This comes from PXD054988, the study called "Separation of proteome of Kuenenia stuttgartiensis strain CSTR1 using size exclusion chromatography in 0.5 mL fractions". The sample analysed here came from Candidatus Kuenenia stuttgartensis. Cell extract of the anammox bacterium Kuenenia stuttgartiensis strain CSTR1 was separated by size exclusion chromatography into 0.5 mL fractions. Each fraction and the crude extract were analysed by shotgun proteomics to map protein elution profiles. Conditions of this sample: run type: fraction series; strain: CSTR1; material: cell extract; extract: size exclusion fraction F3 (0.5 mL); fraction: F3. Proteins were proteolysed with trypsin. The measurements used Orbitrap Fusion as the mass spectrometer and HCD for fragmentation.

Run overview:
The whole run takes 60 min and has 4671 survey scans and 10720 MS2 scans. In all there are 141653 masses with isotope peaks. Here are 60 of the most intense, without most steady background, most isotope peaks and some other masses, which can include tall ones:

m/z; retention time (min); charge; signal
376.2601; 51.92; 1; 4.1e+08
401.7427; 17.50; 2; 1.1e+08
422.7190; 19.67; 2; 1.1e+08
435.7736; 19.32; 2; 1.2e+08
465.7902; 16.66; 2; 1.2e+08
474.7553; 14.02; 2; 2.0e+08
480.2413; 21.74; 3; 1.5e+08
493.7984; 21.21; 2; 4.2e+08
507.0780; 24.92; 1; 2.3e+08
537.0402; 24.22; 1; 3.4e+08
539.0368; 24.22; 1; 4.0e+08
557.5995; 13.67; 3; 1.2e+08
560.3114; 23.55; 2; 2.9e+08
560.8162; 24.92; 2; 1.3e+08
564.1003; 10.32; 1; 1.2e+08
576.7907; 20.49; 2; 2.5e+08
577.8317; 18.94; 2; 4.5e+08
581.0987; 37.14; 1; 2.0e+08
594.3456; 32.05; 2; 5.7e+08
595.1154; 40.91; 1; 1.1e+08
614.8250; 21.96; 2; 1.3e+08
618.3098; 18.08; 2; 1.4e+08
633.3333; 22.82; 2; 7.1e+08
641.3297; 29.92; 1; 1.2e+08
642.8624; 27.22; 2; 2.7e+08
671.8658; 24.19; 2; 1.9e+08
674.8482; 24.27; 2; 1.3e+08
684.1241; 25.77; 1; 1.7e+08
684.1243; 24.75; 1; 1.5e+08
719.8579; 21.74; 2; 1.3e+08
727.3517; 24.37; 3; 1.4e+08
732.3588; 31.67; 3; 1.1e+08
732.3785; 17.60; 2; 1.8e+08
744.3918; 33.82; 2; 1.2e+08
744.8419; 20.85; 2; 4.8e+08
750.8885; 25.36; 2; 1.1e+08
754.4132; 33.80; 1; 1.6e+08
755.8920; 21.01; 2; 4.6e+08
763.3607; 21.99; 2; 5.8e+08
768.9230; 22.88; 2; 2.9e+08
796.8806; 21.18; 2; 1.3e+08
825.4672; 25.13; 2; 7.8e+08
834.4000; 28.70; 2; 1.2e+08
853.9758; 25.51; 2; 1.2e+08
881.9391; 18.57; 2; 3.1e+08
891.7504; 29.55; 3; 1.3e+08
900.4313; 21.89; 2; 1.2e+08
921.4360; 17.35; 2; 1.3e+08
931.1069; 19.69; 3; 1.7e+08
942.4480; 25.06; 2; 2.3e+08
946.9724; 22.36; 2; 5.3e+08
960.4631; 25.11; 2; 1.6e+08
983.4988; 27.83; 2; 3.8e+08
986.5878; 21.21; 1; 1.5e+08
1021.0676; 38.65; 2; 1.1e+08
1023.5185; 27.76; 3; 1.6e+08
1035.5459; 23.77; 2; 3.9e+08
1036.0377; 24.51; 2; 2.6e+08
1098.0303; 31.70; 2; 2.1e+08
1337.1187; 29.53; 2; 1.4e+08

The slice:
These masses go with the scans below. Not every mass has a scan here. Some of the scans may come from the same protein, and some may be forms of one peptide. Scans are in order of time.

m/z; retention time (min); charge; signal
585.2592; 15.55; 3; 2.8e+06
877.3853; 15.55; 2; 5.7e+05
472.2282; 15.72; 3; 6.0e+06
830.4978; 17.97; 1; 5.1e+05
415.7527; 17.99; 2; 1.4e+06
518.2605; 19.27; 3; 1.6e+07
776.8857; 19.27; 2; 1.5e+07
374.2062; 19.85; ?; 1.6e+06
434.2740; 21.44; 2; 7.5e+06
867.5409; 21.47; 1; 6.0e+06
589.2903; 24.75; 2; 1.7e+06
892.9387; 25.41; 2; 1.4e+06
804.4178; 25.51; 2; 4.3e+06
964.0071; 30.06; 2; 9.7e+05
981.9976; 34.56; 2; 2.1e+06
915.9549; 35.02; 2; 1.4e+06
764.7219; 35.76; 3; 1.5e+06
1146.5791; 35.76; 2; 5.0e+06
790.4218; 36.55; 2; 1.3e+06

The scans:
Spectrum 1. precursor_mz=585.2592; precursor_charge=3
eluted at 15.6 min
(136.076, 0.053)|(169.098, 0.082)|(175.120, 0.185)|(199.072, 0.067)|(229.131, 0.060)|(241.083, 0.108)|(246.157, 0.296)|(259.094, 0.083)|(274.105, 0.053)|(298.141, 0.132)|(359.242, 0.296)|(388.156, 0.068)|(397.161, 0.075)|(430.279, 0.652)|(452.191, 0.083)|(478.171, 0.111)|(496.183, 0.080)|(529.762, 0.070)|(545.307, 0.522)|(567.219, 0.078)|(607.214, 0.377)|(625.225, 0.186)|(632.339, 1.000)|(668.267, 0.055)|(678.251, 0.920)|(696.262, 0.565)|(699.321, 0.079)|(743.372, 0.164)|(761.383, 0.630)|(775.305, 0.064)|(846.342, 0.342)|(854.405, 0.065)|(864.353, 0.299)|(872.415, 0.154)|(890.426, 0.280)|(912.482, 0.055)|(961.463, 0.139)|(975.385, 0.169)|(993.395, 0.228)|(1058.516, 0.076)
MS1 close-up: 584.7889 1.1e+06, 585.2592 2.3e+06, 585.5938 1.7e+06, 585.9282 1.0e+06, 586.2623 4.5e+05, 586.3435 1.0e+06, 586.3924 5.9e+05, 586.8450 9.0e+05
Peak annotations:
m/z 175.120: y1
m/z 246.157: y2
m/z 359.242: y3
m/z 430.279: y4
m/z 545.307: y5
m/z 632.339: y6
m/z 761.383: y7
m/z 890.426: y8
m/z 961.463: y9
m/z 1058.516: y10
m/z 529.762: y10^2
m/z 496.183: b5
m/z 625.225: b6
m/z 696.262: b7
m/z 397.161: b8^2
m/z 864.353: b9
m/z 993.395: b10
m/z 229.131: y2-NH3
m/z 743.372: y7-H2O
m/z 872.415: y8-H2O
m/z 478.171: b5-H2O
m/z 607.214: b6-H2O
m/z 678.251: b7-H2O
m/z 775.305: b8-H2O
m/z 388.156: b8-H2O^2
m/z 846.342: b9-H2O
m/z 975.385: b10-H2O
m/z 274.105: a3
m/z 668.267: a7
m/z 169.098: AP internal
m/z 241.083: EE-H2O internal
m/z 259.094: EE internal
m/z 298.141: EAP internal
Best candidate: EDGGHEAPAEESDAIAR
Conf.: high
From: Chaperone protein DnaK (dnaK, Q1Q021, Kuenenia stuttgartiensis)

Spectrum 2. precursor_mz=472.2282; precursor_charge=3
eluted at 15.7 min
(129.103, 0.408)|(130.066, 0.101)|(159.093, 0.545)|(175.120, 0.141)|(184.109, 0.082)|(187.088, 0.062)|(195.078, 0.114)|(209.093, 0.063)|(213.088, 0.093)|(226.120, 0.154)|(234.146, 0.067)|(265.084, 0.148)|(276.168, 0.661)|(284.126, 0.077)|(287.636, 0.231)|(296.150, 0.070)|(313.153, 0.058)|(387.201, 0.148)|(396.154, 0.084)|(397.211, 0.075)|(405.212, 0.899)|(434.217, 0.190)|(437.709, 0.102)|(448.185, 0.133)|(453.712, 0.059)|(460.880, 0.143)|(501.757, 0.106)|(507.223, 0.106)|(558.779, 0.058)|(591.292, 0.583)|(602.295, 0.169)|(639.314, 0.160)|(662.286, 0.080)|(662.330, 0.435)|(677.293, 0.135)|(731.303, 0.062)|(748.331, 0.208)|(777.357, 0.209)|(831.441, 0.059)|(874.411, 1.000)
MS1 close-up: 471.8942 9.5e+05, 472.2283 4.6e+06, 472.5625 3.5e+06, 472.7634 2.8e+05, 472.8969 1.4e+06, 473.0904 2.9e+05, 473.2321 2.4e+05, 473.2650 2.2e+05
Peak annotations:
m/z 175.120: y1
m/z 276.168: y2
m/z 405.212: y3
m/z 591.292: y4
m/z 296.150: y4^2
m/z 662.330: y5
m/z 777.357: y6
m/z 874.411: y7
m/z 437.709: y7^2
m/z 501.757: y8^2
m/z 558.779: y9^2
m/z 602.295: y10^2
m/z 434.217: y11^3
m/z 387.201: y3-H2O
m/z 287.636: y4-NH3^2
m/z 195.078: b2-NH3
m/z 396.154: b4-NH3
m/z 184.109: a2
m/z 213.088: PD internal
m/z 284.126: PDA internal
m/z 639.314: PSNKPD internal
m/z 159.093: immonium W
Best candidate: NPSNKPDAWETR
Conf.: high
From: Methyl-accepting chemotaxis protein-like protein (mcp, Q1PXN8, Kuenenia stuttgartiensis)

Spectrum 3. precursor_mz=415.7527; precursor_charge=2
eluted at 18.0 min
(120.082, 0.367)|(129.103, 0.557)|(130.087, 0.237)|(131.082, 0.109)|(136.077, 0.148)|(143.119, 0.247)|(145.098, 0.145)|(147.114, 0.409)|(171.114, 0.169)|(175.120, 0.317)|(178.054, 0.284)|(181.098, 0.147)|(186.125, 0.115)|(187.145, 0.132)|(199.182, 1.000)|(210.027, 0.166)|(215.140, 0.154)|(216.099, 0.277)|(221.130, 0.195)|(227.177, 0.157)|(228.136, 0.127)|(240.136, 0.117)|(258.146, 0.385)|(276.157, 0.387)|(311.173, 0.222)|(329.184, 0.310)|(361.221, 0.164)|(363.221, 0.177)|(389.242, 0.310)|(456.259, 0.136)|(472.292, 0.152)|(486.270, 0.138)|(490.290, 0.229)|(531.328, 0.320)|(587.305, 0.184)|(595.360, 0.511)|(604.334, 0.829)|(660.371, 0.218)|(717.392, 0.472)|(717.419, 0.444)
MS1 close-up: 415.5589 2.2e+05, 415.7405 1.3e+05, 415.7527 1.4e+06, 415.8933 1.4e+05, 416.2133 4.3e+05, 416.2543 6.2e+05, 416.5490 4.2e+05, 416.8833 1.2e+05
Peak annotations:
m/z 147.114: y1
m/z 276.157: y2
m/z 389.242: y3
m/z 490.290: y4
m/z 604.334: y5
m/z 717.419: y6
m/z 227.177: b2
m/z 129.103: y1-H2O
m/z 130.087: y1-NH3
m/z 258.146: y2-H2O
m/z 587.305: y5-NH3
m/z 199.182: a2
m/z 187.145: TL-CO internal
m/z 215.140: TL internal
m/z 216.099: NT internal
m/z 228.136: LN internal
m/z 311.173: LNT-H2O internal
m/z 329.184: LNT internal
Best candidate: LLNTLEK
Conf.: high
From: Chaperone protein DnaK (dnaK, Q1Q021, Kuenenia stuttgartiensis)
Likely co-fragmented peptide: LGEGIVSR (2+, m/z 415.74): b2 171.114, y1 175.120, y3 361.221, y5 531.328, y6 660.371, y7 717.392

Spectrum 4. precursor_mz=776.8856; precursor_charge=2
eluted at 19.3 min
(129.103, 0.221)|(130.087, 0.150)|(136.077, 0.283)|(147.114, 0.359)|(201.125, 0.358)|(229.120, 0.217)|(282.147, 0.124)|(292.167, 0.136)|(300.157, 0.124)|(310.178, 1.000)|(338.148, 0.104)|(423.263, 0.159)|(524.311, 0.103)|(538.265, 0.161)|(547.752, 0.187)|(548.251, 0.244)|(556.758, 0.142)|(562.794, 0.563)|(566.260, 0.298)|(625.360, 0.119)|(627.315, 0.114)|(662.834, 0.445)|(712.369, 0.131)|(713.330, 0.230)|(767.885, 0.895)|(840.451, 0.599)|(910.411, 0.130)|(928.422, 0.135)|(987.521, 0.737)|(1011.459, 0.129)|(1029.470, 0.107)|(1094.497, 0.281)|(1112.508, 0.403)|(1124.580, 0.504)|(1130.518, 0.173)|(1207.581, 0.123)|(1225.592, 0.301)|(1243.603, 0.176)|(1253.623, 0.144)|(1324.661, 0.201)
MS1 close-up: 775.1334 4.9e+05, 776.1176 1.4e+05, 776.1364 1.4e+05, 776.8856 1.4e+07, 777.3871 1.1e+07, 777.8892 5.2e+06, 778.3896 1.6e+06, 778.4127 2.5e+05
Peak annotations:
m/z 147.114: y1
m/z 310.178: y2
m/z 423.263: y3
m/z 524.311: y4
m/z 625.360: y5
m/z 840.451: y7
m/z 987.521: y8
m/z 1124.580: y9
m/z 562.794: y9^2
m/z 1253.623: y10
m/z 627.315: y10^2
m/z 1324.661: y11
m/z 662.834: y11^2
m/z 712.369: y12^2
m/z 229.120: b2
m/z 300.157: b3
m/z 566.260: b5
m/z 713.330: b6
m/z 928.422: b8
m/z 1029.470: b9
m/z 1130.518: b10
m/z 1243.603: b11
m/z 129.103: y1-H2O
m/z 130.087: y1-NH3
m/z 292.167: y2-H2O
m/z 282.147: b3-H2O
m/z 548.251: b5-H2O
m/z 910.411: b8-H2O
m/z 1011.459: b9-H2O
m/z 1112.508: b10-H2O
m/z 556.758: b10-H2O^2
m/z 1225.592: b11-H2O
m/z 201.125: a2
m/z 538.265: a5
m/z 767.885: precursor-H2O^2
m/z 338.148: AEH internal
m/z 136.077: immonium Y
Best candidate: EVAEHFSQTTIYK
Conf.: high
From: Methyl-accepting chemotaxis protein-like protein (mcp, Q1PXN8, Kuenenia stuttgartiensis)

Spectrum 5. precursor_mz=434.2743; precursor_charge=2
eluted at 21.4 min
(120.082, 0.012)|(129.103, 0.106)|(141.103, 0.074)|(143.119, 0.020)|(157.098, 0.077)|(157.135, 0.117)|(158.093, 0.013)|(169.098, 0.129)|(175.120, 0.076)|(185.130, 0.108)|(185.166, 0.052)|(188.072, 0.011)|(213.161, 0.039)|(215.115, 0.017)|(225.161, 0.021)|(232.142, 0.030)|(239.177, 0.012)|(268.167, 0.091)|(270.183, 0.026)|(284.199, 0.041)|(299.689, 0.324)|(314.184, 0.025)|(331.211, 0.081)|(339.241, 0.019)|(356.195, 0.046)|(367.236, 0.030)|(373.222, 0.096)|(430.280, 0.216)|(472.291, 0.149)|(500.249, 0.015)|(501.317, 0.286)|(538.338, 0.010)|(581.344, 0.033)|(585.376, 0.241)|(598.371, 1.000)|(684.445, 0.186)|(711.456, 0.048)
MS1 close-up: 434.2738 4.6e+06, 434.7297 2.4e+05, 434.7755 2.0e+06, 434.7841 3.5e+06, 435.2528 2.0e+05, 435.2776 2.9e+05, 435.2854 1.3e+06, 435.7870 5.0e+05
Peak annotations:
m/z 175.120: y1
m/z 232.142: y2
m/z 331.211: y3
m/z 430.280: y4
m/z 501.317: y5
m/z 598.371: y6
m/z 299.689: y6^2
m/z 711.456: y7
m/z 157.098: b2
m/z 270.183: b3
m/z 367.236: b4
m/z 158.093: y1-NH3
m/z 215.115: y2-NH3
m/z 314.184: y3-NH3
m/z 581.344: y6-NH3
m/z 129.103: a2
m/z 339.241: a4
m/z 141.103: PA-CO internal
m/z 169.098: PA internal
m/z 185.166: VI-CO internal
m/z 213.161: VI internal
m/z 268.167: PAV internal
Best candidate: GVIPAVVGR
Conf.: high
From: Methyl-accepting chemotaxis protein-like protein (mcp, Q1PXN8, Kuenenia stuttgartiensis)

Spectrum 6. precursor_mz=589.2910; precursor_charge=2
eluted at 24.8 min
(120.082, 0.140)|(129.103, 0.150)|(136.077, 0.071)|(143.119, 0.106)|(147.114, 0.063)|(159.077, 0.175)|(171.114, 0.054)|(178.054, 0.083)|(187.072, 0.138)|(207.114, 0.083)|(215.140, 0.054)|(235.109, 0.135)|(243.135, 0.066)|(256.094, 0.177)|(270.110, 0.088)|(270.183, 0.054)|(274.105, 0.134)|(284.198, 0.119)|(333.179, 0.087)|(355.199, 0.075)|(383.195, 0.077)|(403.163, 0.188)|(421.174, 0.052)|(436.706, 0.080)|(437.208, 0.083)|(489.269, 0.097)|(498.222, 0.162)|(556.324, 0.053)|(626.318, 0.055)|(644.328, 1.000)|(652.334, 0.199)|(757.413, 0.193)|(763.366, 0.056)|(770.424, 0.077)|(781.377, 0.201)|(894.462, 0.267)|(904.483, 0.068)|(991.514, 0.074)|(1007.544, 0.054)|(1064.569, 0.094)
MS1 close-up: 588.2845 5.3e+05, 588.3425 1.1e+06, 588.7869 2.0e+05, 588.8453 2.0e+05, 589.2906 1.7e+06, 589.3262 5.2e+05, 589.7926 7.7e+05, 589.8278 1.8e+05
Peak annotations:
m/z 147.114: y1
m/z 644.328: y6
m/z 757.413: y7
m/z 904.483: y8
m/z 991.514: y9
m/z 187.072: b2
m/z 274.105: b3
m/z 421.174: b4
m/z 129.103: y1-H2O
m/z 626.318: y6-H2O
m/z 256.094: b3-H2O
m/z 403.163: b4-H2O
m/z 159.077: a2
m/z 207.114: SF-CO internal
m/z 235.109: SF internal
m/z 270.110: PGD internal
m/z 383.195: IPGD internal
m/z 498.222: PGDID internal
m/z 120.082: immonium F
Best candidate: DASFIPGDIDK
Conf.: high
From: Chaperone protein DnaK (dnaK, Q1Q021, Kuenenia stuttgartiensis)

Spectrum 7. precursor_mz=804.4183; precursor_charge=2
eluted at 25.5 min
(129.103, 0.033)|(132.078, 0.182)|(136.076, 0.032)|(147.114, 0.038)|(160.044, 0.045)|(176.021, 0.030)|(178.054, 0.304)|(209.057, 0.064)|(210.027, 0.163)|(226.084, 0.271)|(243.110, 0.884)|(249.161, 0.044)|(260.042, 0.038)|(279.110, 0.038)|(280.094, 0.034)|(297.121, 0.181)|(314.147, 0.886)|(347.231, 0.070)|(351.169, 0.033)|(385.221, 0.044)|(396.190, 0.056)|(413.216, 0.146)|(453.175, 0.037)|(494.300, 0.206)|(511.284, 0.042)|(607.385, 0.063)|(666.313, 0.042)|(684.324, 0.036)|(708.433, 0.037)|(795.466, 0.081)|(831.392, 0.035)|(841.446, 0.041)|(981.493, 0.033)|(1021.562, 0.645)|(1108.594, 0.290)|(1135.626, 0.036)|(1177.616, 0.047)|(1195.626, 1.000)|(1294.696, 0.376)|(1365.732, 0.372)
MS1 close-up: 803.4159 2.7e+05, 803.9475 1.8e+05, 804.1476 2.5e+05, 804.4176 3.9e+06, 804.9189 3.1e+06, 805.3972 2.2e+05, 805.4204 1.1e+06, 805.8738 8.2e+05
Peak annotations:
m/z 147.114: y1
m/z 347.231: y3
m/z 494.300: y4
m/z 607.385: y5
m/z 708.433: y6
m/z 795.466: y7
m/z 1021.562: y9
m/z 511.284: y9^2
m/z 1108.594: y10
m/z 1195.626: y11
m/z 1294.696: y12
m/z 1365.732: y13
m/z 243.110: b2
m/z 314.147: b3
m/z 413.216: b4
m/z 129.103: y1-H2O
m/z 1177.616: y11-H2O
m/z 226.084: b2-NH3
m/z 297.121: b3-NH3
m/z 396.190: b4-NH3
m/z 385.221: a4
Best candidate: NQAVSSPESTIFSIK
Conf.: high
From: Chaperone protein DnaK (dnaK, Q1Q021, Kuenenia stuttgartiensis)

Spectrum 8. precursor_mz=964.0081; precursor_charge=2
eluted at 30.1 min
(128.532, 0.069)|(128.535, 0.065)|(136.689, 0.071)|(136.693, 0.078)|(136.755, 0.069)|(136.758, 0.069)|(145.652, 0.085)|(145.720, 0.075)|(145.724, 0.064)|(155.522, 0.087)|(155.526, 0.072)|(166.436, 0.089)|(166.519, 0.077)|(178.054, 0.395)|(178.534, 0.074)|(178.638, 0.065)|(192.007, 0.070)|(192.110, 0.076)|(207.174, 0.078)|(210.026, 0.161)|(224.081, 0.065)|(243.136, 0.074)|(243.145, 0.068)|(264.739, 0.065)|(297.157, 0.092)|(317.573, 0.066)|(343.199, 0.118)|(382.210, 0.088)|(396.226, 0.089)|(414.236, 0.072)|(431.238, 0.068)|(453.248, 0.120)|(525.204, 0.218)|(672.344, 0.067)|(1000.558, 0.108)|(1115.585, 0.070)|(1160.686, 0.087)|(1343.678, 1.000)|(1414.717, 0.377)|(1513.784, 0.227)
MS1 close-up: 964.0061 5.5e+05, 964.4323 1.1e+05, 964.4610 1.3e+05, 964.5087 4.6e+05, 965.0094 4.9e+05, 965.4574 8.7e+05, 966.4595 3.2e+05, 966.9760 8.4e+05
Peak annotations:
m/z 431.238: y4
m/z 1000.558: y10
m/z 1115.585: y11
m/z 1343.678: y13
m/z 672.344: y13^2
m/z 1414.717: y14
m/z 1513.784: y15
m/z 414.236: b5
m/z 297.157: b4-H2O
m/z 396.226: b5-H2O
Best candidate: GGISVVAPMDSINAAIAANR
Conf.: fairly high
From: Methyl-accepting chemotaxis protein-like protein (mcp, Q1PXN8, Kuenenia stuttgartiensis)

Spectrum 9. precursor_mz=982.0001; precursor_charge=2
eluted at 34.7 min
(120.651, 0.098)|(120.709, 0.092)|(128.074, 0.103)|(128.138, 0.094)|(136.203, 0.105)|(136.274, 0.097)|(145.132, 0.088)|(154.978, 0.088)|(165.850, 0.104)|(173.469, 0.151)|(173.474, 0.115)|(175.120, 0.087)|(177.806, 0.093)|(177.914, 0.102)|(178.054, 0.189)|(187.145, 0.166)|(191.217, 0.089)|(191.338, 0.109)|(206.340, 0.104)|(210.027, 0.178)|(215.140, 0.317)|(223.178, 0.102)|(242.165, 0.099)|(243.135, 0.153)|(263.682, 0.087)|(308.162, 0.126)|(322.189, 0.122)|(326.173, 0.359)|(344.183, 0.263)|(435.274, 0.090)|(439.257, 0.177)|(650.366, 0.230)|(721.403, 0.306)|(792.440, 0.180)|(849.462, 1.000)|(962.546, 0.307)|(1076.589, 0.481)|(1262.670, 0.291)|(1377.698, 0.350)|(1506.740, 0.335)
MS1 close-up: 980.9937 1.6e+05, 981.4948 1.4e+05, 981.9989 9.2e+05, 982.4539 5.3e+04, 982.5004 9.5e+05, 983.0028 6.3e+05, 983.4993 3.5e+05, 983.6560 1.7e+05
Peak annotations:
m/z 175.120: y1
m/z 322.189: y2
m/z 435.274: y3
m/z 650.366: y5
m/z 721.403: y6
m/z 792.440: y7
m/z 849.462: y8
m/z 962.546: y9
m/z 1076.589: y10
m/z 1262.670: y11
m/z 1377.698: y12
m/z 1506.740: y13
m/z 243.135: b2
m/z 344.183: b3
m/z 326.173: b3-H2O
m/z 439.257: b4-H2O
m/z 215.140: a2
Best candidate: EITIEDWNLGAASQIFR
Conf.: high
From: Methyl-accepting chemotaxis protein-like protein (mcp, Q1PXN8, Kuenenia stuttgartiensis)

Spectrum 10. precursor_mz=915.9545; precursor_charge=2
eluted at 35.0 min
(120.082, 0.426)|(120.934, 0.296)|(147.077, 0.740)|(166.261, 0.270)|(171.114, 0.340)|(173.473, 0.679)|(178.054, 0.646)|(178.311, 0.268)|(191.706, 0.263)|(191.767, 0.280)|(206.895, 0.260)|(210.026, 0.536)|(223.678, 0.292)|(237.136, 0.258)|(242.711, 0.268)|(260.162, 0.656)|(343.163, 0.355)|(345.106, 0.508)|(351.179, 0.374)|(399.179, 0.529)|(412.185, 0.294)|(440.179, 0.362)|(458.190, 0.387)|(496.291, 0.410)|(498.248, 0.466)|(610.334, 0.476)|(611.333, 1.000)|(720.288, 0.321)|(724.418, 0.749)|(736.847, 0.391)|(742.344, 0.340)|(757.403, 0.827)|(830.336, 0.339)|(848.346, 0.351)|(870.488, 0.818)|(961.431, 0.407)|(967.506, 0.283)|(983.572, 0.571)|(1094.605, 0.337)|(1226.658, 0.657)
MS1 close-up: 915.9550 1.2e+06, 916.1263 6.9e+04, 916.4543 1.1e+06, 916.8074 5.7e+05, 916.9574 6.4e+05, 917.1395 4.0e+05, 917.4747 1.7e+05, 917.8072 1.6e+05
Peak annotations:
m/z 147.077: y1
m/z 260.162: y2
m/z 496.291: y4
m/z 610.334: y5
m/z 757.403: y6
m/z 870.488: y7
m/z 983.572: y8
m/z 1226.658: y10
m/z 171.114: b2
m/z 343.163: b4
m/z 458.190: b5
m/z 720.288: b7
m/z 848.346: b8
m/z 961.431: b9
m/z 736.847: b13^2
m/z 1094.605: y9-NH3
m/z 440.179: b5-H2O
m/z 830.336: b8-H2O
m/z 237.136: HV internal
m/z 345.106: GGDD internal
m/z 351.179: NHV internal
m/z 399.179: FNH internal
m/z 498.248: FNHV internal
m/z 120.082: immonium F
Best candidate: LGGDDFDQLLFNHVLQ
Conf.: high
From: Chaperone protein DnaK (dnaK, Q1Q021, Kuenenia stuttgartiensis)

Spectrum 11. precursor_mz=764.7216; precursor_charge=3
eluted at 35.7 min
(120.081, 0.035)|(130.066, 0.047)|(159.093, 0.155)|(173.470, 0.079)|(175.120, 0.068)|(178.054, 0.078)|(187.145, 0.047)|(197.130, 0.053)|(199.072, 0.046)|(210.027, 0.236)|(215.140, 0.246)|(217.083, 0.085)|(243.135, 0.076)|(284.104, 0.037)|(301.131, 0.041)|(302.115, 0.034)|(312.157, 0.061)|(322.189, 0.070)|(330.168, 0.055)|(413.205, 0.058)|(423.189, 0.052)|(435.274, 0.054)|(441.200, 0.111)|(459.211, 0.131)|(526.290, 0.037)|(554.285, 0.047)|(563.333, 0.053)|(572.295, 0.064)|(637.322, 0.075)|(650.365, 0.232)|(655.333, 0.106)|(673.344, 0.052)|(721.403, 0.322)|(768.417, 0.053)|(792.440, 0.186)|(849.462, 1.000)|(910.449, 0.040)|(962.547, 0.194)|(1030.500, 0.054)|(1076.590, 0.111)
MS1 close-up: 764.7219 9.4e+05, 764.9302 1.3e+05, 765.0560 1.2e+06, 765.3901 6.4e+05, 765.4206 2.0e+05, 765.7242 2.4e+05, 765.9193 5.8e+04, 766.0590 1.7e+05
Relative to scan 9, this peptide measures about 329.16 Da heavier. Shared peaks include scan 9's y2, y3, y5, y6, y7, y8, y9 and y10. Moved by the same mass: scan 9's b3 to 673.344 (b6 here).
Peak annotations:
m/z 175.120: y1
m/z 322.189: y2
m/z 435.274: y3
m/z 563.333: y4
m/z 650.365: y5
m/z 721.403: y6
m/z 792.440: y7
m/z 849.462: y8
m/z 962.547: y9
m/z 1076.590: y10
m/z 243.135: b2
m/z 330.168: b3
m/z 459.211: b4
m/z 572.295: b5
m/z 673.344: b6
m/z 1030.500: b9
m/z 312.157: b3-H2O
m/z 441.200: b4-H2O
m/z 554.285: b5-H2O
m/z 655.333: b6-H2O
m/z 768.417: b7-H2O
m/z 215.140: a2
m/z 199.072: SE-H2O internal
m/z 217.083: SE internal
m/z 301.131: WN internal
m/z 302.115: DW internal
m/z 120.081: immonium F
m/z 159.093: immonium W
Best candidate: EISEITIEDWNLGAASQIFR
Conf.: high
From: Methyl-accepting chemotaxis protein-like protein (mcp, Q1PXN8, Kuenenia stuttgartiensis)

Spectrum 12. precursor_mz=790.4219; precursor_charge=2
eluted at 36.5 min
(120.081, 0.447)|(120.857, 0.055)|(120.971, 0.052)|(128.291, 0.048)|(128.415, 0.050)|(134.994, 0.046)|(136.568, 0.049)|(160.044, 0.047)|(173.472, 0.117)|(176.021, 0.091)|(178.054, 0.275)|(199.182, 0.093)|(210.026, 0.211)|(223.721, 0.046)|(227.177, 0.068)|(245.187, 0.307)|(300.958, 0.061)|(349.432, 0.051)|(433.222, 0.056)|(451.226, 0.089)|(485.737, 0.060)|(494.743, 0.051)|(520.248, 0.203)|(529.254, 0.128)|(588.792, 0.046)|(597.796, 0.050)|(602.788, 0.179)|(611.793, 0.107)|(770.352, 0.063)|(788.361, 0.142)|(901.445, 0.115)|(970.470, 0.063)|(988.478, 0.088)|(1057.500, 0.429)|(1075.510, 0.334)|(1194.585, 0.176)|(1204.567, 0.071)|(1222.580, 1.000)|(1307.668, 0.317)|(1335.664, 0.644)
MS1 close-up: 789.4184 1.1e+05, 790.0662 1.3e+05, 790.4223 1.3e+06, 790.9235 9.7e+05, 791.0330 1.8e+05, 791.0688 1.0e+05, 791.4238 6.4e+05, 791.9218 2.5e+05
Peak annotations:
m/z 245.187: y2
m/z 433.222: b3
m/z 788.361: b6
m/z 901.445: b7
m/z 451.226: b7^2
m/z 988.478: b8
m/z 494.743: b8^2
m/z 1075.510: b9
m/z 1222.580: b10
m/z 611.793: b10^2
m/z 1335.664: b11
m/z 227.177: y2-H2O
m/z 770.352: b6-H2O
m/z 970.470: b8-H2O
m/z 485.737: b8-H2O^2
m/z 1057.500: b9-H2O
m/z 529.254: b9-H2O^2
m/z 1204.567: b10-H2O
m/z 602.788: b10-H2O^2
m/z 1194.585: a10
m/z 1307.668: a11
m/z 120.081: immonium F
Best candidate: EFRPEEISSFILL
Conf.: high
From: Chaperone protein DnaK (dnaK, Q1Q021, Kuenenia stuttgartiensis)

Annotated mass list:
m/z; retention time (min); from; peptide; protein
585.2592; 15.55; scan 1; EDGGHEAPAEESDAIAR; dnaK
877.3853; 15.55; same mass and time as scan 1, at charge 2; EDGGHEAPAEESDAIAR; dnaK
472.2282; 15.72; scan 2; NPSNKPDAWETR; mcp
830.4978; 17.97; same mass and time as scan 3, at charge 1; LLNTLEK; dnaK
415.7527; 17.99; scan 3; LLNTLEK; dnaK
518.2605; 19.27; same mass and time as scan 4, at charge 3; EVAEHFSQTTIYK; mcp
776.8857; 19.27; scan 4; EVAEHFSQTTIYK; mcp
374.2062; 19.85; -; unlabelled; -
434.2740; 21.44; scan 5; GVIPAVVGR; mcp
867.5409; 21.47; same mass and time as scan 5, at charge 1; GVIPAVVGR; mcp
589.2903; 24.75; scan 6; DASFIPGDIDK; dnaK
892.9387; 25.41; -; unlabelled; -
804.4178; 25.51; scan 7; NQAVSSPESTIFSIK; dnaK
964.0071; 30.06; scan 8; GGISVVAPMDSINAAIAANR; mcp
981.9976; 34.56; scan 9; EITIEDWNLGAASQIFR; mcp
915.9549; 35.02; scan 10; LGGDDFDQLLFNHVLQ; dnaK
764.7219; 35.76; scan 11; EISEITIEDWNLGAASQIFR; mcp
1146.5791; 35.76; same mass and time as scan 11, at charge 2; EISEITIEDWNLGAASQIFR; mcp
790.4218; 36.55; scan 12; EFRPEEISSFILL; dnaK

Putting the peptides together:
- Scans 1, 3, 6, 7, 10 and 12: 6 peptides of Chaperone protein DnaK (dnaK, Q1Q021, Kuenenia stuttgartiensis). These scans cover residues 55-69, 84-96, 197-212, 232-238, 292-302 and 512-528 of its 586 residues.
- Scans 2, 4, 5, 8, 9 and 11: 6 peptides of Methyl-accepting chemotaxis protein-like protein (mcp, Q1PXN8, Kuenenia stuttgartiensis). These scans cover residues 93-114, 124-135, 148-167 and 211-230 of its 584 residues.